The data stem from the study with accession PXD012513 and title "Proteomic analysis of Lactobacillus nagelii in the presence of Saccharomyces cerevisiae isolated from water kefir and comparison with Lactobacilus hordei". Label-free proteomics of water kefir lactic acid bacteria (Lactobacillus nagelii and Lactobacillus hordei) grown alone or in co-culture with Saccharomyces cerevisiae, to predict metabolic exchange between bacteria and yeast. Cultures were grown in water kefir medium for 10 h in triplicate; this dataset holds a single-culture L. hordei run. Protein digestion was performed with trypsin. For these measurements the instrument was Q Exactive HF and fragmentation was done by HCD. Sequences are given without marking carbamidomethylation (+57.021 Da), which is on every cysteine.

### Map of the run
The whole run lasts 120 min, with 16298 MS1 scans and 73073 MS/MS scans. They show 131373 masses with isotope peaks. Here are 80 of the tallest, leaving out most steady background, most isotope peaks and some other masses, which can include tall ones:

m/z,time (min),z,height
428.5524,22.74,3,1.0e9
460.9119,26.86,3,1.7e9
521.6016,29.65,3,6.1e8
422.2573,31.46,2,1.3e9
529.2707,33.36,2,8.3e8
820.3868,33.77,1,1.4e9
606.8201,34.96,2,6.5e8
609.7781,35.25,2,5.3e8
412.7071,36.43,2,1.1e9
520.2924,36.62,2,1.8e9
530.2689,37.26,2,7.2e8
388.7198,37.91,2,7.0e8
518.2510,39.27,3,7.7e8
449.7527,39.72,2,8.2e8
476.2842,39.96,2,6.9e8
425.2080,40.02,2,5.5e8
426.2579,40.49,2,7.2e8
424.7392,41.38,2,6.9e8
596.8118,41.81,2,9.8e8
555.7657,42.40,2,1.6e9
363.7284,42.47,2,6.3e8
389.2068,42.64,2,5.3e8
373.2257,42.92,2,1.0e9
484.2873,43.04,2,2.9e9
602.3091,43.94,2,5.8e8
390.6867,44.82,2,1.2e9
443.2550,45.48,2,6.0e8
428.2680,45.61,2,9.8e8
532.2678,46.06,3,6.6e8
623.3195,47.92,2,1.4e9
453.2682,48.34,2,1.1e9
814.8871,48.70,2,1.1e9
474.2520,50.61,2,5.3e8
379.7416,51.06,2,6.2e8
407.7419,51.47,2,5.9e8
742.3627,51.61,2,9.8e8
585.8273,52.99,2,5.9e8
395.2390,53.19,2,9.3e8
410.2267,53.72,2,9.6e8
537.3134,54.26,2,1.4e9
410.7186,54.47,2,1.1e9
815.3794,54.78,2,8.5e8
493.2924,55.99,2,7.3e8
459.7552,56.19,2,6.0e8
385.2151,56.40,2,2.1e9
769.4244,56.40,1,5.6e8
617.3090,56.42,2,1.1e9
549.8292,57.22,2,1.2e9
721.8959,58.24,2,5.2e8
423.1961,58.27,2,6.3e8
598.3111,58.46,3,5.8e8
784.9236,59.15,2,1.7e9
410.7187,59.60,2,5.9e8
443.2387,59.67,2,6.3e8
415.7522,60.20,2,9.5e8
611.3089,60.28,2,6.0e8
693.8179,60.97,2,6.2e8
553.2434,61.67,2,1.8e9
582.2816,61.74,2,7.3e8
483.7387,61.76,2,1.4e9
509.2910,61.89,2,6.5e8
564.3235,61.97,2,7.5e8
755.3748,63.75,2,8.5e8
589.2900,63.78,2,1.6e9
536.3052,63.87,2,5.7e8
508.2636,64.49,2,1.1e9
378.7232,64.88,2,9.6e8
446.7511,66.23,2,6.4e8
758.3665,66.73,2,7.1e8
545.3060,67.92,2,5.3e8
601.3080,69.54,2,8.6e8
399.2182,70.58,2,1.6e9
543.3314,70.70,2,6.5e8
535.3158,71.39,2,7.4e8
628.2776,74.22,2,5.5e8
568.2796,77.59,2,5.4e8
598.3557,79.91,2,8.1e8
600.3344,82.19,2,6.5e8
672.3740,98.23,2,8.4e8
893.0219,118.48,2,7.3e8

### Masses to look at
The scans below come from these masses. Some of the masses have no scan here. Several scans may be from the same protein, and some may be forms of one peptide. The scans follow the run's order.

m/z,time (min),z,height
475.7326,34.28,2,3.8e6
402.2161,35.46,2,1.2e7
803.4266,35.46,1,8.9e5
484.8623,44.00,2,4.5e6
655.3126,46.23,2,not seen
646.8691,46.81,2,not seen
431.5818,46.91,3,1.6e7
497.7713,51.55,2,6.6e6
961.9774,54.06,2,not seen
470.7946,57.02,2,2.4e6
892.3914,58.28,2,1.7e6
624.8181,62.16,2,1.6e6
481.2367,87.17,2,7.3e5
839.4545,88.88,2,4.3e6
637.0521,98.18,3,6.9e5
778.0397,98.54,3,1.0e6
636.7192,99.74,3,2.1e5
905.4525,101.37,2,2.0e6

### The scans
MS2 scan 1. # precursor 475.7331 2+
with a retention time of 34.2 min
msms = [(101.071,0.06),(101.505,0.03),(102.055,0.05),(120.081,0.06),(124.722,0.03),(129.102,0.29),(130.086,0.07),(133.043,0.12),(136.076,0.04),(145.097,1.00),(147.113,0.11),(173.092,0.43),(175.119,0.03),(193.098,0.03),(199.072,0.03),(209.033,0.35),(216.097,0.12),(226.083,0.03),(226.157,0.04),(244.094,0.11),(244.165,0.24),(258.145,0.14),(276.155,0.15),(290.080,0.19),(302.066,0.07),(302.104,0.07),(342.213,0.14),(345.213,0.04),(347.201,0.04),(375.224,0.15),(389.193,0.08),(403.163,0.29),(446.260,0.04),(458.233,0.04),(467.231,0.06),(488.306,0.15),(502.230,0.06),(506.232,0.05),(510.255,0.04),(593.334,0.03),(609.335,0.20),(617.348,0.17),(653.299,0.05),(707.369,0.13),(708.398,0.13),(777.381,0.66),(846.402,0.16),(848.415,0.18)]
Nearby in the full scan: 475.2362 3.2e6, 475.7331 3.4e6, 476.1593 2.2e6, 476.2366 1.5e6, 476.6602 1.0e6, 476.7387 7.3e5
Fragment ions: y1 +K = 147.113, y2 +P = 244.165, y3 +T = 345.213, y4 +T = 446.260, y5 +F = 593.334, y6 +N = 707.369, b2 +NE = 244.094, y1-H2O = 129.102, y1-NH3 = 130.086, y2-H2O = 226.157, b2-H2O = 226.083, a2 = 216.097, Imm-E = 102.055, Imm-F = 120.081
Match: NENFTTPK
Confidence: strong, 90%

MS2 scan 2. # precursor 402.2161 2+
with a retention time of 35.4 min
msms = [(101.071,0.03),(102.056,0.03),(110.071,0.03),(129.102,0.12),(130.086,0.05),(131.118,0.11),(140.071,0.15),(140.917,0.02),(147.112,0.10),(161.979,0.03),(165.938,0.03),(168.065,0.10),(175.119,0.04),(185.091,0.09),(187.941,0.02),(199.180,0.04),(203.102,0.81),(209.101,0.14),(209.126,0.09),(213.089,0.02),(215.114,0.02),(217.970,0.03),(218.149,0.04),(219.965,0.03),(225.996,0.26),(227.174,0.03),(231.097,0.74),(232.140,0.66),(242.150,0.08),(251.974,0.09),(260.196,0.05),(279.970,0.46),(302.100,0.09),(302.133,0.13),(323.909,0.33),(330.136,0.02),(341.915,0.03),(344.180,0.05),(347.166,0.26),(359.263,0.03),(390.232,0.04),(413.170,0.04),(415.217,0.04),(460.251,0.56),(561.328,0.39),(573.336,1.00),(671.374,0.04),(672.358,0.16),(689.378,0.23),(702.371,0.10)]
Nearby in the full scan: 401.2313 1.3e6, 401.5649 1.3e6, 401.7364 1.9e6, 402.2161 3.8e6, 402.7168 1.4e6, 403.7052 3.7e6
Fragment ions: y1 +R = 175.119, y2 +G = 232.140, y3 +D = 347.166, y4 +I = 460.251, y5 +I = 573.336, y6 +E = 702.371, b2 +TE = 231.097, b3 +I = 344.180, y2-NH3 = 215.114, y3-NH3 = 330.136, b2-H2O = 213.089, a2 = 203.102, II-CO internal = 199.180, II internal = 227.174, Imm-E = 102.056
Match: TEIIDGR
Confidence: very strong, 99%

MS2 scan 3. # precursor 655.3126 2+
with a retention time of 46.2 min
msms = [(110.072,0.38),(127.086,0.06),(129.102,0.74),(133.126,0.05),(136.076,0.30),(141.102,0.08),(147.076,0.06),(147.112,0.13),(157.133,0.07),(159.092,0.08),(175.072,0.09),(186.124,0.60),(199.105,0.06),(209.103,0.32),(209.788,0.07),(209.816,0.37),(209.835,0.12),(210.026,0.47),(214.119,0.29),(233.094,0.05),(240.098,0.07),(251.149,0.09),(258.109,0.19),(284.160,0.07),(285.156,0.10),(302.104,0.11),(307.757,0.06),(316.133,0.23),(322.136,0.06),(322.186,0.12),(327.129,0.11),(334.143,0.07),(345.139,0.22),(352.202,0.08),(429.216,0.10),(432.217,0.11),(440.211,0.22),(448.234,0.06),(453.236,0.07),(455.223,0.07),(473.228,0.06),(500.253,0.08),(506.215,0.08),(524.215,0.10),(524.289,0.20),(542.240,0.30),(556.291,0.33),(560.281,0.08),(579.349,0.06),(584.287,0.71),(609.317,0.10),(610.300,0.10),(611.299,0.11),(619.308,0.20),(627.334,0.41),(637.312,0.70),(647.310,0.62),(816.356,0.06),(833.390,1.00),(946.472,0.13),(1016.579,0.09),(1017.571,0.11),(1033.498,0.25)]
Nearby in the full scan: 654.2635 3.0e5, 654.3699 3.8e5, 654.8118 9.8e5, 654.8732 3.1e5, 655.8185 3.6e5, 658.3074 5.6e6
Fragment ions: y1 +K = 147.112, y4 +NGN = 432.217, y5 +Q = 560.281, y6 +S = 647.310, y7 +W = 833.390, y8 +L = 946.472, y9 +S = 1033.498, y11(2+) +ST = 611.299, b2 +SS = 175.072, y1-H2O = 129.102, y7-NH3 = 816.356, b3-H2O = 258.109, b4-H2O = 345.139, a2 = 147.076, Imm-W = 159.092
Match: SSTSLWSQNGNK as its M+1 isotope
Confidence: very strong, 99%

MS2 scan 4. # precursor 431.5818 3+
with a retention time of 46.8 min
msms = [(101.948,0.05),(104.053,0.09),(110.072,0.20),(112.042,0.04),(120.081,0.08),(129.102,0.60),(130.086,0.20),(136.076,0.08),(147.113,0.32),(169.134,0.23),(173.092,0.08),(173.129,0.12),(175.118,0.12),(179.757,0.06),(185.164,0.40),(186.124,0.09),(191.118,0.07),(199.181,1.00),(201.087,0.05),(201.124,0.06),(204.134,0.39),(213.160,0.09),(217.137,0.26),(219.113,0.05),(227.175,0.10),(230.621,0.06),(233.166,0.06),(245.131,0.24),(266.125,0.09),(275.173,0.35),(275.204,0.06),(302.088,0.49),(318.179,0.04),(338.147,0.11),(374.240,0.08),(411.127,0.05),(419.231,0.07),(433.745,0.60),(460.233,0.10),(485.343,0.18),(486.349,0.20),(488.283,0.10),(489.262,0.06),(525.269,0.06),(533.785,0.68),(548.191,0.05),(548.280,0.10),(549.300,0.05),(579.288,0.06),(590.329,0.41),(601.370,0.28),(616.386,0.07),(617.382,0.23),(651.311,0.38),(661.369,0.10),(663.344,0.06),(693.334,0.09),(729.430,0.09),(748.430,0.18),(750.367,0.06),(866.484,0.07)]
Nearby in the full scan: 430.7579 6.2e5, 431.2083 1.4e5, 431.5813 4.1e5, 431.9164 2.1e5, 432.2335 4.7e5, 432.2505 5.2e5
Fragment ions: y1 +K = 147.113, y2 +G = 204.134, y3 +A = 275.173, y4 +V = 374.240, y5 +N = 488.283, y6 +I = 601.370, y7 +Q = 729.430, y8 +H = 866.484, y8(2+) = 433.745, y10(2+) +AE = 533.785, y11(2+) +L = 590.329, b2 +LL = 227.175, y1-H2O = 129.102, y1-NH3 = 130.086, y2-H2O = 186.124, y9-H2O(2+) = 489.262, y10-NH3(2+) = 525.269, a2 = 199.181, AE-CO internal = 173.092, AE internal = 201.087, HQ internal = 266.125, AEH internal = 338.147, Imm-H = 110.072
Match: LLAEHQINVAGK
Confidence: very strong, 99%

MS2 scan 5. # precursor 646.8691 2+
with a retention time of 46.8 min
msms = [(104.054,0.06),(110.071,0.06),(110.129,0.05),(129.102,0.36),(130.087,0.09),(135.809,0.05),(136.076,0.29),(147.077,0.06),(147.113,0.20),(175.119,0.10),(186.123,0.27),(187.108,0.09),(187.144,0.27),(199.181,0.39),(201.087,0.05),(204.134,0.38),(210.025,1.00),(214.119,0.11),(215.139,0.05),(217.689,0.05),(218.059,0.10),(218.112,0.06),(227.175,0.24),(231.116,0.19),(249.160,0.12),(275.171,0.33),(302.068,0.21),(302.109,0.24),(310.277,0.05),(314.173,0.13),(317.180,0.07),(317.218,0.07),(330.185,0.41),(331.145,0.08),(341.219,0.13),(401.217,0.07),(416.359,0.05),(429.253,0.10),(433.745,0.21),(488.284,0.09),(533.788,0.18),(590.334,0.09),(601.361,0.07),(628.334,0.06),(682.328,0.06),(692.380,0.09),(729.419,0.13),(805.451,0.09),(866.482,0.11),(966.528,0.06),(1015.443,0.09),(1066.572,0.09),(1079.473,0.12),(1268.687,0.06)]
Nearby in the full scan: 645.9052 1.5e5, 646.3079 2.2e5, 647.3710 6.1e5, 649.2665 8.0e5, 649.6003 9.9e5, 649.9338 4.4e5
Same neutral mass as scan 4, in a different charge state and at about the same time. The peaks in common include scan 4's y3, y5, y6, y7, y8, y8(2+), y10(2+) and y11(2+).
Fragment ions: y1 +K = 147.113, y2 +G = 204.134, y3 +A = 275.171, y5 +NV = 488.284, y6 +I = 601.361, y7 +Q = 729.419, y8 +H = 866.482, y8(2+) = 433.745, y10 +AE = 1066.572, y10(2+) = 533.788, y11(2+) +L = 590.334, b2 +LL = 227.175, b6 = 692.380, b7 +I = 805.451, y1-H2O = 129.102, y1-NH3 = 130.087, y2-H2O = 186.123, y2-NH3 = 187.108, a2 = 199.181, LAE internal = 314.173, Imm-H = 110.071
Match: LLAEHQINVAGK
Confidence: very strong, 99%

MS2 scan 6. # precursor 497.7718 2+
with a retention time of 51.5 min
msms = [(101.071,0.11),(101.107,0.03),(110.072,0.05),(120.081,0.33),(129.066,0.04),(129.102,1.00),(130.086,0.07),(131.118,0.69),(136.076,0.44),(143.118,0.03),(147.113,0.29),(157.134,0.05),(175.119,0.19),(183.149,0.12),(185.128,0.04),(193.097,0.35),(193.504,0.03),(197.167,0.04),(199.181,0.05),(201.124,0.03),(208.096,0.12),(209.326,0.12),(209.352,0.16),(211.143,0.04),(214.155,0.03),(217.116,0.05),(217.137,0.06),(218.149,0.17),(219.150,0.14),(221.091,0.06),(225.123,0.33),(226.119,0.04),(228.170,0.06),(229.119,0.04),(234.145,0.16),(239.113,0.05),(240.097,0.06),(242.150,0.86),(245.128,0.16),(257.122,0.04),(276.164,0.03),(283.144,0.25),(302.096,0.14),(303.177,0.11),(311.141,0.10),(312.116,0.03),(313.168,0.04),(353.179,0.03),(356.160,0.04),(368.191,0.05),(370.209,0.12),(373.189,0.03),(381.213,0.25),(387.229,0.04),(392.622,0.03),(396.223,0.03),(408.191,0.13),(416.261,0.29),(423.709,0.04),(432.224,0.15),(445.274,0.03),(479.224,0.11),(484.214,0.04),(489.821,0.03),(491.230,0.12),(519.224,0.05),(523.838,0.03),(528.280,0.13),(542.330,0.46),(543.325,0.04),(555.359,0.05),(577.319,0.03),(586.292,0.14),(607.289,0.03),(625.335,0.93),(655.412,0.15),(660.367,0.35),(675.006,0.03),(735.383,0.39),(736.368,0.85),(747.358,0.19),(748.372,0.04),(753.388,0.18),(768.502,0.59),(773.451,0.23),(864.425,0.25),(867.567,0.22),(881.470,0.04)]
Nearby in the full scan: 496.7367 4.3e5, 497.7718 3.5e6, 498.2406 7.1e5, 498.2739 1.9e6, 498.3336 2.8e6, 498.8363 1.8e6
Fragment ions: y1 +K = 147.113, y2 +A = 218.149, y3 +Y = 381.213, y4 +F = 528.280, y5 +P = 625.335, y5(2+) = 313.168, y6 +Q = 753.388, b2 +LQ = 242.150, b3 +Q = 370.209, y1-H2O = 129.102, y1-NH3 = 130.086, y2-NH3 = 201.124, y6-NH3 = 736.368, y7-NH3 = 864.425, b2-NH3 = 225.123, b3-NH3 = 353.179, a2 = 214.155, QPF internal = 373.189, PFY internal = 408.191, Imm-Q = 101.071, Imm-K = 101.107, Imm-F = 120.081, Imm-Y = 136.076
Match: LQQPFYAK
Confidence: very strong, 99%
Likely interfering peptide: KVILPQGIK, charge 2, m/z 498.33; its peaks: b2 = 228.170, y4 = 445.274, y5 = 542.330, y6 = 655.412, y7 = 768.502, y8 = 867.567

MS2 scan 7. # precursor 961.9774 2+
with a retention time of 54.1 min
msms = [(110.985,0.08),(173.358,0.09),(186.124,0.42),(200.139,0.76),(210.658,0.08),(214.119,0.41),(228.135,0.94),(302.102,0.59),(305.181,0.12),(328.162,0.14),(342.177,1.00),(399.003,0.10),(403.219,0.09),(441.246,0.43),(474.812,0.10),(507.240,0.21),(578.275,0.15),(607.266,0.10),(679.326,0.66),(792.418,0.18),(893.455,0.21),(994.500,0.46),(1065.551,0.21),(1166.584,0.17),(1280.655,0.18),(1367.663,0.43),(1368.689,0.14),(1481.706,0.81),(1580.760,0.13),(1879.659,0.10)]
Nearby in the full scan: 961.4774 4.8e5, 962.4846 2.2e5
Fragment ions: y3 +SAK = 305.181, y5 +SD = 507.240, y6 +A = 578.275, y7 +T = 679.326, y8 +I = 792.418, y9 +T = 893.455, y10 +T = 994.500, y11 +A = 1065.551, y12 +T = 1166.584, y14 +SN = 1367.663, y15 +N = 1481.706, y16 +V = 1580.760, b2 +NI = 228.135, b3 +N = 342.177, b4 +V = 441.246, a2 = 200.139, NV-CO internal = 186.124, NV internal = 214.119, NVN internal = 328.162
Match: NINVNSNTATTITASDSAK as its M+1 isotope
Confidence: very strong, 99%

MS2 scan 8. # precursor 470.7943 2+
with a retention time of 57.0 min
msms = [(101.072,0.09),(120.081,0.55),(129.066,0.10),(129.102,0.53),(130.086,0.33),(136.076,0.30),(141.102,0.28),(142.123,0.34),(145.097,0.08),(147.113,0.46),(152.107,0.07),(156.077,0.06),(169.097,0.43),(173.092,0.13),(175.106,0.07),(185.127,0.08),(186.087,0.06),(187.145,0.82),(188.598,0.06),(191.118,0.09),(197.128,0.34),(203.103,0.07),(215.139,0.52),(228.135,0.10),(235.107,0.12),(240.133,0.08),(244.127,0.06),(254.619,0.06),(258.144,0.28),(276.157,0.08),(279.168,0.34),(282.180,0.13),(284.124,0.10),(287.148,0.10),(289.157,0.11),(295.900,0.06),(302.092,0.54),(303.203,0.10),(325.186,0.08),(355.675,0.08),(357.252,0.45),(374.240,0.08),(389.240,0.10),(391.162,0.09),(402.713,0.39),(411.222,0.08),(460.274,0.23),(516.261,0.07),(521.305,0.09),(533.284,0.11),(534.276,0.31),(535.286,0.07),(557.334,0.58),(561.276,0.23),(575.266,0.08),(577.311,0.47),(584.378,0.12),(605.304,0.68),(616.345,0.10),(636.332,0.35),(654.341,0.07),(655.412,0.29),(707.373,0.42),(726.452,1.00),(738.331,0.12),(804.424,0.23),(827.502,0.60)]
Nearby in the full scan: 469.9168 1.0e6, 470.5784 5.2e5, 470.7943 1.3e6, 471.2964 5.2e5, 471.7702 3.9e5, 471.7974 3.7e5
Fragment ions: y1 +K = 147.113, y3 +PI = 357.252, y5 +IN = 584.378, y6 +A = 655.412, y7 +A = 726.452, y8 +T = 827.502, b2 +IT = 215.139, y1-H2O = 129.102, y1-NH3 = 130.086, b2-H2O = 197.128, a2 = 187.145, TAA internal = 244.127, INP internal = 325.186
Match: ITAAINPIK
Confidence: very strong, 99%
Likely interfering peptide: FRETAPADFAGVK, charge 3, m/z 470.24; its peaks: y3 = 303.203, y4 = 374.240, y5 = 521.305, b5 = 605.304, y6 = 636.332, y7 = 707.373, y8 = 804.424

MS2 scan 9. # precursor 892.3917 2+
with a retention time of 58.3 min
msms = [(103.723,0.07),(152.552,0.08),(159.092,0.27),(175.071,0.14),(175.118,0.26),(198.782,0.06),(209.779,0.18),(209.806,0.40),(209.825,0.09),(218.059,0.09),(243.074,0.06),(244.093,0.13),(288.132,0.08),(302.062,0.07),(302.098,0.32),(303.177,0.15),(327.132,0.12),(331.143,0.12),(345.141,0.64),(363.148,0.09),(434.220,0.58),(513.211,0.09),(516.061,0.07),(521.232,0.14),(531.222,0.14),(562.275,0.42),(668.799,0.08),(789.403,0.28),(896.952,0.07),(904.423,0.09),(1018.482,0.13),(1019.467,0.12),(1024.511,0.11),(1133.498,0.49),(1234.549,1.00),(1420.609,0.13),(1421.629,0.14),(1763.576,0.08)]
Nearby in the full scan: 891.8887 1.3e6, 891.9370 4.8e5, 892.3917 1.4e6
Fragment ions: y1 +R = 175.118, y2 +Q = 303.177, y3 +M = 434.220, y4 +Q = 562.275, y6 +NL = 789.403, y7 +D = 904.423, y8 +N = 1018.482, y9 +D = 1133.498, y10 +T = 1234.549, y11 +W = 1420.609, b2 +SS = 175.071, b4 +ST = 363.148, b3-H2O = 244.093, b4-H2O = 345.141, b5-H2O = 531.222, TW internal = 288.132, Imm-W = 159.092
Match: SSSTWTDNDNLQMQR as its M+1 isotope
Confidence: very strong, 99%

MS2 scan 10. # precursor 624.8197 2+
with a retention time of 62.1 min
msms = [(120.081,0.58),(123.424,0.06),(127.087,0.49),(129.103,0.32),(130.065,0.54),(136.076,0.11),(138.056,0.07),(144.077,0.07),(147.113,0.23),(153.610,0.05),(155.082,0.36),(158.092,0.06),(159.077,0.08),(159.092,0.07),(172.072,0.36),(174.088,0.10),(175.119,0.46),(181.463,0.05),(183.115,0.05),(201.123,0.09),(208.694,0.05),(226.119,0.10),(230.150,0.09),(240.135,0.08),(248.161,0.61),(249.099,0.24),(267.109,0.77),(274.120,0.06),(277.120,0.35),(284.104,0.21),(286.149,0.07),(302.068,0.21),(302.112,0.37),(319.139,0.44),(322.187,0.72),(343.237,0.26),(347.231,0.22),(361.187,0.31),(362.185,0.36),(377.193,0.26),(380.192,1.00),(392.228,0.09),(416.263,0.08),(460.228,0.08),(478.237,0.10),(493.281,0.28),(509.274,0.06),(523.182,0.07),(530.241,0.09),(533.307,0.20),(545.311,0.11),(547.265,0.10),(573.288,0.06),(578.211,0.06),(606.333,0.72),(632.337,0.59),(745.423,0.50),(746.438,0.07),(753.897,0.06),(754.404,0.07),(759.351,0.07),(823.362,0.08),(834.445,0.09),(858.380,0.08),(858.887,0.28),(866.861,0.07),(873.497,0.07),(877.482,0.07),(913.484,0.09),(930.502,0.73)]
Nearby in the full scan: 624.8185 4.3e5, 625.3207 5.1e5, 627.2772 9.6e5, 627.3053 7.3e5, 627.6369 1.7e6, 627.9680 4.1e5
Fragment ions: y1 +R = 175.119, y3 +IQ = 416.263, y5 +SE = 632.337, y6 +I = 745.423, y8 +GQ = 930.502, b2 +NG = 172.072, b3 +F = 319.139, y1-NH3 = 158.092, y2-NH3 = 286.149, y8-NH3 = 913.484, b3-NH3 = 302.112, a2 = 144.077, Imm-F = 120.081
Match: NGFGQISEIQR
Confidence: very strong, 99%

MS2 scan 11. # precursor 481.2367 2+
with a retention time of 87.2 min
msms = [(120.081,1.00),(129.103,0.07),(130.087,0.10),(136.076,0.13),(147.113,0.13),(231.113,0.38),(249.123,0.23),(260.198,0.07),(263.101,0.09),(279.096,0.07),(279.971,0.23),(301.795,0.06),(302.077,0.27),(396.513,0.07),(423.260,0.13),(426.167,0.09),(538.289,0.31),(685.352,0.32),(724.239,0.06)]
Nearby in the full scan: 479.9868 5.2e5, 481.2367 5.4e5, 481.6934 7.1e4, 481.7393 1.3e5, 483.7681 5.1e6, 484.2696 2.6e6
Fragment ions: y1 +K = 147.113, y2 +L = 260.198, y3 +Y = 423.260, y4 +D = 538.289, y5 +F = 685.352, y1-H2O = 129.103, y1-NH3 = 130.087, a2 = 249.123, FD internal = 263.101, DY internal = 279.096, FDY internal = 426.167, Imm-F = 120.081, Imm-Y = 136.076
Match: EFFDYLK
Confidence: very strong, 99%

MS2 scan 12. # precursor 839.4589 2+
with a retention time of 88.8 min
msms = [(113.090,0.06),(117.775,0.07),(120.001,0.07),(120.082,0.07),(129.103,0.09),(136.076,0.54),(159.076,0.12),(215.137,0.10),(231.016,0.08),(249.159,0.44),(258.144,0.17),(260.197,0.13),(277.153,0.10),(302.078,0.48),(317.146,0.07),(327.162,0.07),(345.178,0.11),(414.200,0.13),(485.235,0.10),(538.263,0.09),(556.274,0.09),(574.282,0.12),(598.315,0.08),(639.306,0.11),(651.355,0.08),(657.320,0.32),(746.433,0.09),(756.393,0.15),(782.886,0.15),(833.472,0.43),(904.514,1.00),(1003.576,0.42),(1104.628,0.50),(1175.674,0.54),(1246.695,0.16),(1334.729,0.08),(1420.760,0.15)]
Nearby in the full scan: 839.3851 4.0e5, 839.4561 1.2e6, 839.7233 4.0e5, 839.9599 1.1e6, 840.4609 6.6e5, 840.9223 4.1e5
Fragment ions: y2 +LK = 260.197, y7 = 746.433, y8 +S = 833.472, y9 +A = 904.514, y10 +V = 1003.576, y11 +T = 1104.628, y12 +A = 1175.674, y13 +A = 1246.695, y15 +SS = 1420.760, b2 +SA = 159.076, b3 +V = 258.144, b4 +S = 345.178, b7 +SAA = 574.282, y1-H2O = 129.103, b4-H2O = 327.162, b5-H2O = 414.200, b6-H2O = 485.235, b7-H2O = 556.274, b8-H2O = 657.320, b9-H2O = 756.393, SSAA internal = 317.146
Match: SAVSSAATVASSVNSVLK
Confidence: strong, 90%

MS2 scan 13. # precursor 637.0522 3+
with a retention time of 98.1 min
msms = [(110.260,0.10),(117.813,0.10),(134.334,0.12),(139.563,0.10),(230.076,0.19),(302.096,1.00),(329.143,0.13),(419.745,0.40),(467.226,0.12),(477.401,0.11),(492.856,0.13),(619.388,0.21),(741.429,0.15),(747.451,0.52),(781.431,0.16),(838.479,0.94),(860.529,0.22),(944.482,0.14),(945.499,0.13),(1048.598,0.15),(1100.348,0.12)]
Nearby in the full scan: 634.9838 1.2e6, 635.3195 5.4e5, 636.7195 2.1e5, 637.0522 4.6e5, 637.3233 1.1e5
Fragment ions: y7 = 741.429, y8 +P = 838.479, y8(2+) = 419.745, y10 +PL = 1048.598, b6 = 619.388, b7 +Q = 747.451, b8 +L = 860.529
Match: VHGILVQLPLPPQINAAK as its M+1 isotope
Confidence: strong, 90%

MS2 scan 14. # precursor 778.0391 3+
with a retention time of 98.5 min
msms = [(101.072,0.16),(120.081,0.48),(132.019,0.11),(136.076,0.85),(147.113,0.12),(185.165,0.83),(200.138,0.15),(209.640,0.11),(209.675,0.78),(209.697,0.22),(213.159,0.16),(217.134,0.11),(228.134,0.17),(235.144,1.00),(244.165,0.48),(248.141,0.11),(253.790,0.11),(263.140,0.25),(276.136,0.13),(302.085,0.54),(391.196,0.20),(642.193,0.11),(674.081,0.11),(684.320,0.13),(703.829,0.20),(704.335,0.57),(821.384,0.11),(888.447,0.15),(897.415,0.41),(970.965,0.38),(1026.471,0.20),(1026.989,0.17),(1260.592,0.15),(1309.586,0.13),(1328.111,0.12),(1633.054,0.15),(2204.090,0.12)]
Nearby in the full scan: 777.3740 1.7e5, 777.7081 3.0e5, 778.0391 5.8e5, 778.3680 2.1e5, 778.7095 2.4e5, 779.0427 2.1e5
Fragment ions: y11 = 1260.592, y12(2+) +F = 704.335, y16(2+) = 897.415, y17(2+) +F = 970.965, b2 +YV = 263.140, b3 +Q = 391.196, y18-NH3(2+) = 1026.471, a2 = 235.144, VQ-CO internal = 200.138, VQ internal = 228.134, QF-CO internal = 248.141, QF internal = 276.136, Imm-Q = 101.072, Imm-F = 120.081, Imm-Y = 136.076
Match: YVQFGTDLFSSDHDQVVAFR as its M+1 isotope
Confidence: strong, 90%

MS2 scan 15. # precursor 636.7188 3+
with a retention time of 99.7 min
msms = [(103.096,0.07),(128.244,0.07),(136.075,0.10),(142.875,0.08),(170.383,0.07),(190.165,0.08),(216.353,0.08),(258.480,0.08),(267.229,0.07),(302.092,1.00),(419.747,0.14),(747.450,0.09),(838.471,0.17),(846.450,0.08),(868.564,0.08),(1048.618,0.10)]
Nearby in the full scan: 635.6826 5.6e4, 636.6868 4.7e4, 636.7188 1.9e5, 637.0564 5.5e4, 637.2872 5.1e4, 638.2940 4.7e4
Fragment ions: y8 = 838.471, y8(2+) = 419.747, y10 +PL = 1048.618, b7 = 747.450
Match: VHGILVQLPLPPQINAAK
Confidence: weak, 60%

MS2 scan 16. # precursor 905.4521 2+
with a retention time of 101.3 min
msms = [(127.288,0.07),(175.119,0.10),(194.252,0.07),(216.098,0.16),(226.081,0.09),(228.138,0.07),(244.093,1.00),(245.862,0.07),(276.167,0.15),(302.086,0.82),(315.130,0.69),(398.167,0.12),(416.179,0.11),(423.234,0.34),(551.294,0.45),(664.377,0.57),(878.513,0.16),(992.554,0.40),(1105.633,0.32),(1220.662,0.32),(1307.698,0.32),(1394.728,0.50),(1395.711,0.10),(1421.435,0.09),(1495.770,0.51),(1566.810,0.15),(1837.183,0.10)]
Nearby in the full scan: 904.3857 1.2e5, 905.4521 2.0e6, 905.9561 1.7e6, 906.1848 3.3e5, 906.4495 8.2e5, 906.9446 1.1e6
Fragment ions: y1 +R = 175.119, y2 +T = 276.167, y3 +F = 423.234, y4 +Q = 551.294, y5 +L = 664.377, y7 +TI = 878.513, y8 +N = 992.554, y9 +L = 1105.633, y10 +D = 1220.662, y11 +S = 1307.698, y12 +S = 1394.728, y13 +T = 1495.770, y14 +A = 1566.810, b2 +NE = 244.093, b3 +A = 315.130, b4 +T = 416.179, b2-H2O = 226.081, b4-H2O = 398.167, a2 = 216.098
Match: NEATSSDLNTILQFTR
Confidence: very strong, 99%

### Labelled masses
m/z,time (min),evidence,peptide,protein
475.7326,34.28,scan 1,NENFTTPK,Alkaline phosphatase (A0A3Q8CMB1)
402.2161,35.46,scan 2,TEIIDGR,folD
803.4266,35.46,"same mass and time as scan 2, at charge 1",TEIIDGR,folD
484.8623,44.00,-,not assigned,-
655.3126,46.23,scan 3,SSTSLWSQNGNK as its M+1 isotope,Alkaline phosphatase (A0A3Q8CMB1)
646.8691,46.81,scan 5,LLAEHQINVAGK,folD
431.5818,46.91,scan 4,LLAEHQINVAGK,folD
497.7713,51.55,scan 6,LQQPFYAK,Alkaline phosphatase (A0A3Q8CMB1)
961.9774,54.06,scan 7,NINVNSNTATTITASDSAK as its M+1 isotope,Gram-positive cocci surface proteins LPxTG domain-containing protein (A0A3S6QXX4)
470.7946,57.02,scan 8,ITAAINPIK,folD
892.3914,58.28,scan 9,SSSTWTDNDNLQMQR as its M+1 isotope,Alkaline phosphatase (A0A3Q8CMB1)
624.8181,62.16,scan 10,NGFGQISEIQR,Alkaline phosphatase (A0A3Q8CMB1)
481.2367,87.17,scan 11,EFFDYLK,Alkaline phosphatase (A0A3Q8CMB1)
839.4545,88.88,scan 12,SAVSSAATVASSVNSVLK,Gram-positive cocci surface proteins LPxTG domain-containing protein (A0A3S6QXX4)
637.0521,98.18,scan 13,VHGILVQLPLPPQINAAK as its M+1 isotope,folD
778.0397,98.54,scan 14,YVQFGTDLFSSDHDQVVAFR as its M+1 isotope,Alkaline phosphatase (A0A3Q8CMB1)
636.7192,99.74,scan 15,VHGILVQLPLPPQINAAK (uncertain),"folD, if the peptide is right"
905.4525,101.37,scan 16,NEATSSDLNTILQFTR,Alkaline phosphatase (A0A3Q8CMB1)

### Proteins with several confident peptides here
- Scans 1, 3, 6, 9, 10, 11, 14 and 16: 8 peptides of Alkaline phosphatase (BSQ49_08480, A0A3Q8CMB1, Liquorilactobacillus hordei). These scans cover residues 220-235, 407-414, 459-465, 499-513, 553-580, 651-661 and 666-677 of its 722 residues.
- Scans 2, 4, 5, 8 and 13: 4 peptides of Bifunctional protein FolD (folD, A0A3Q8CM20, Liquorilactobacillus hordei). These scans cover residues 2-8, 90-116 and 147-158 of its 283 residues. Scan 15 may belong here too.
- Scans 7 and 12: 2 peptides of Gram-positive cocci surface proteins LPxTG domain-containing protein (BSQ49_12635, A0A3S6QXX4, Liquorilactobacillus hordei). These scans cover residues 60-96 of its 1271 residues.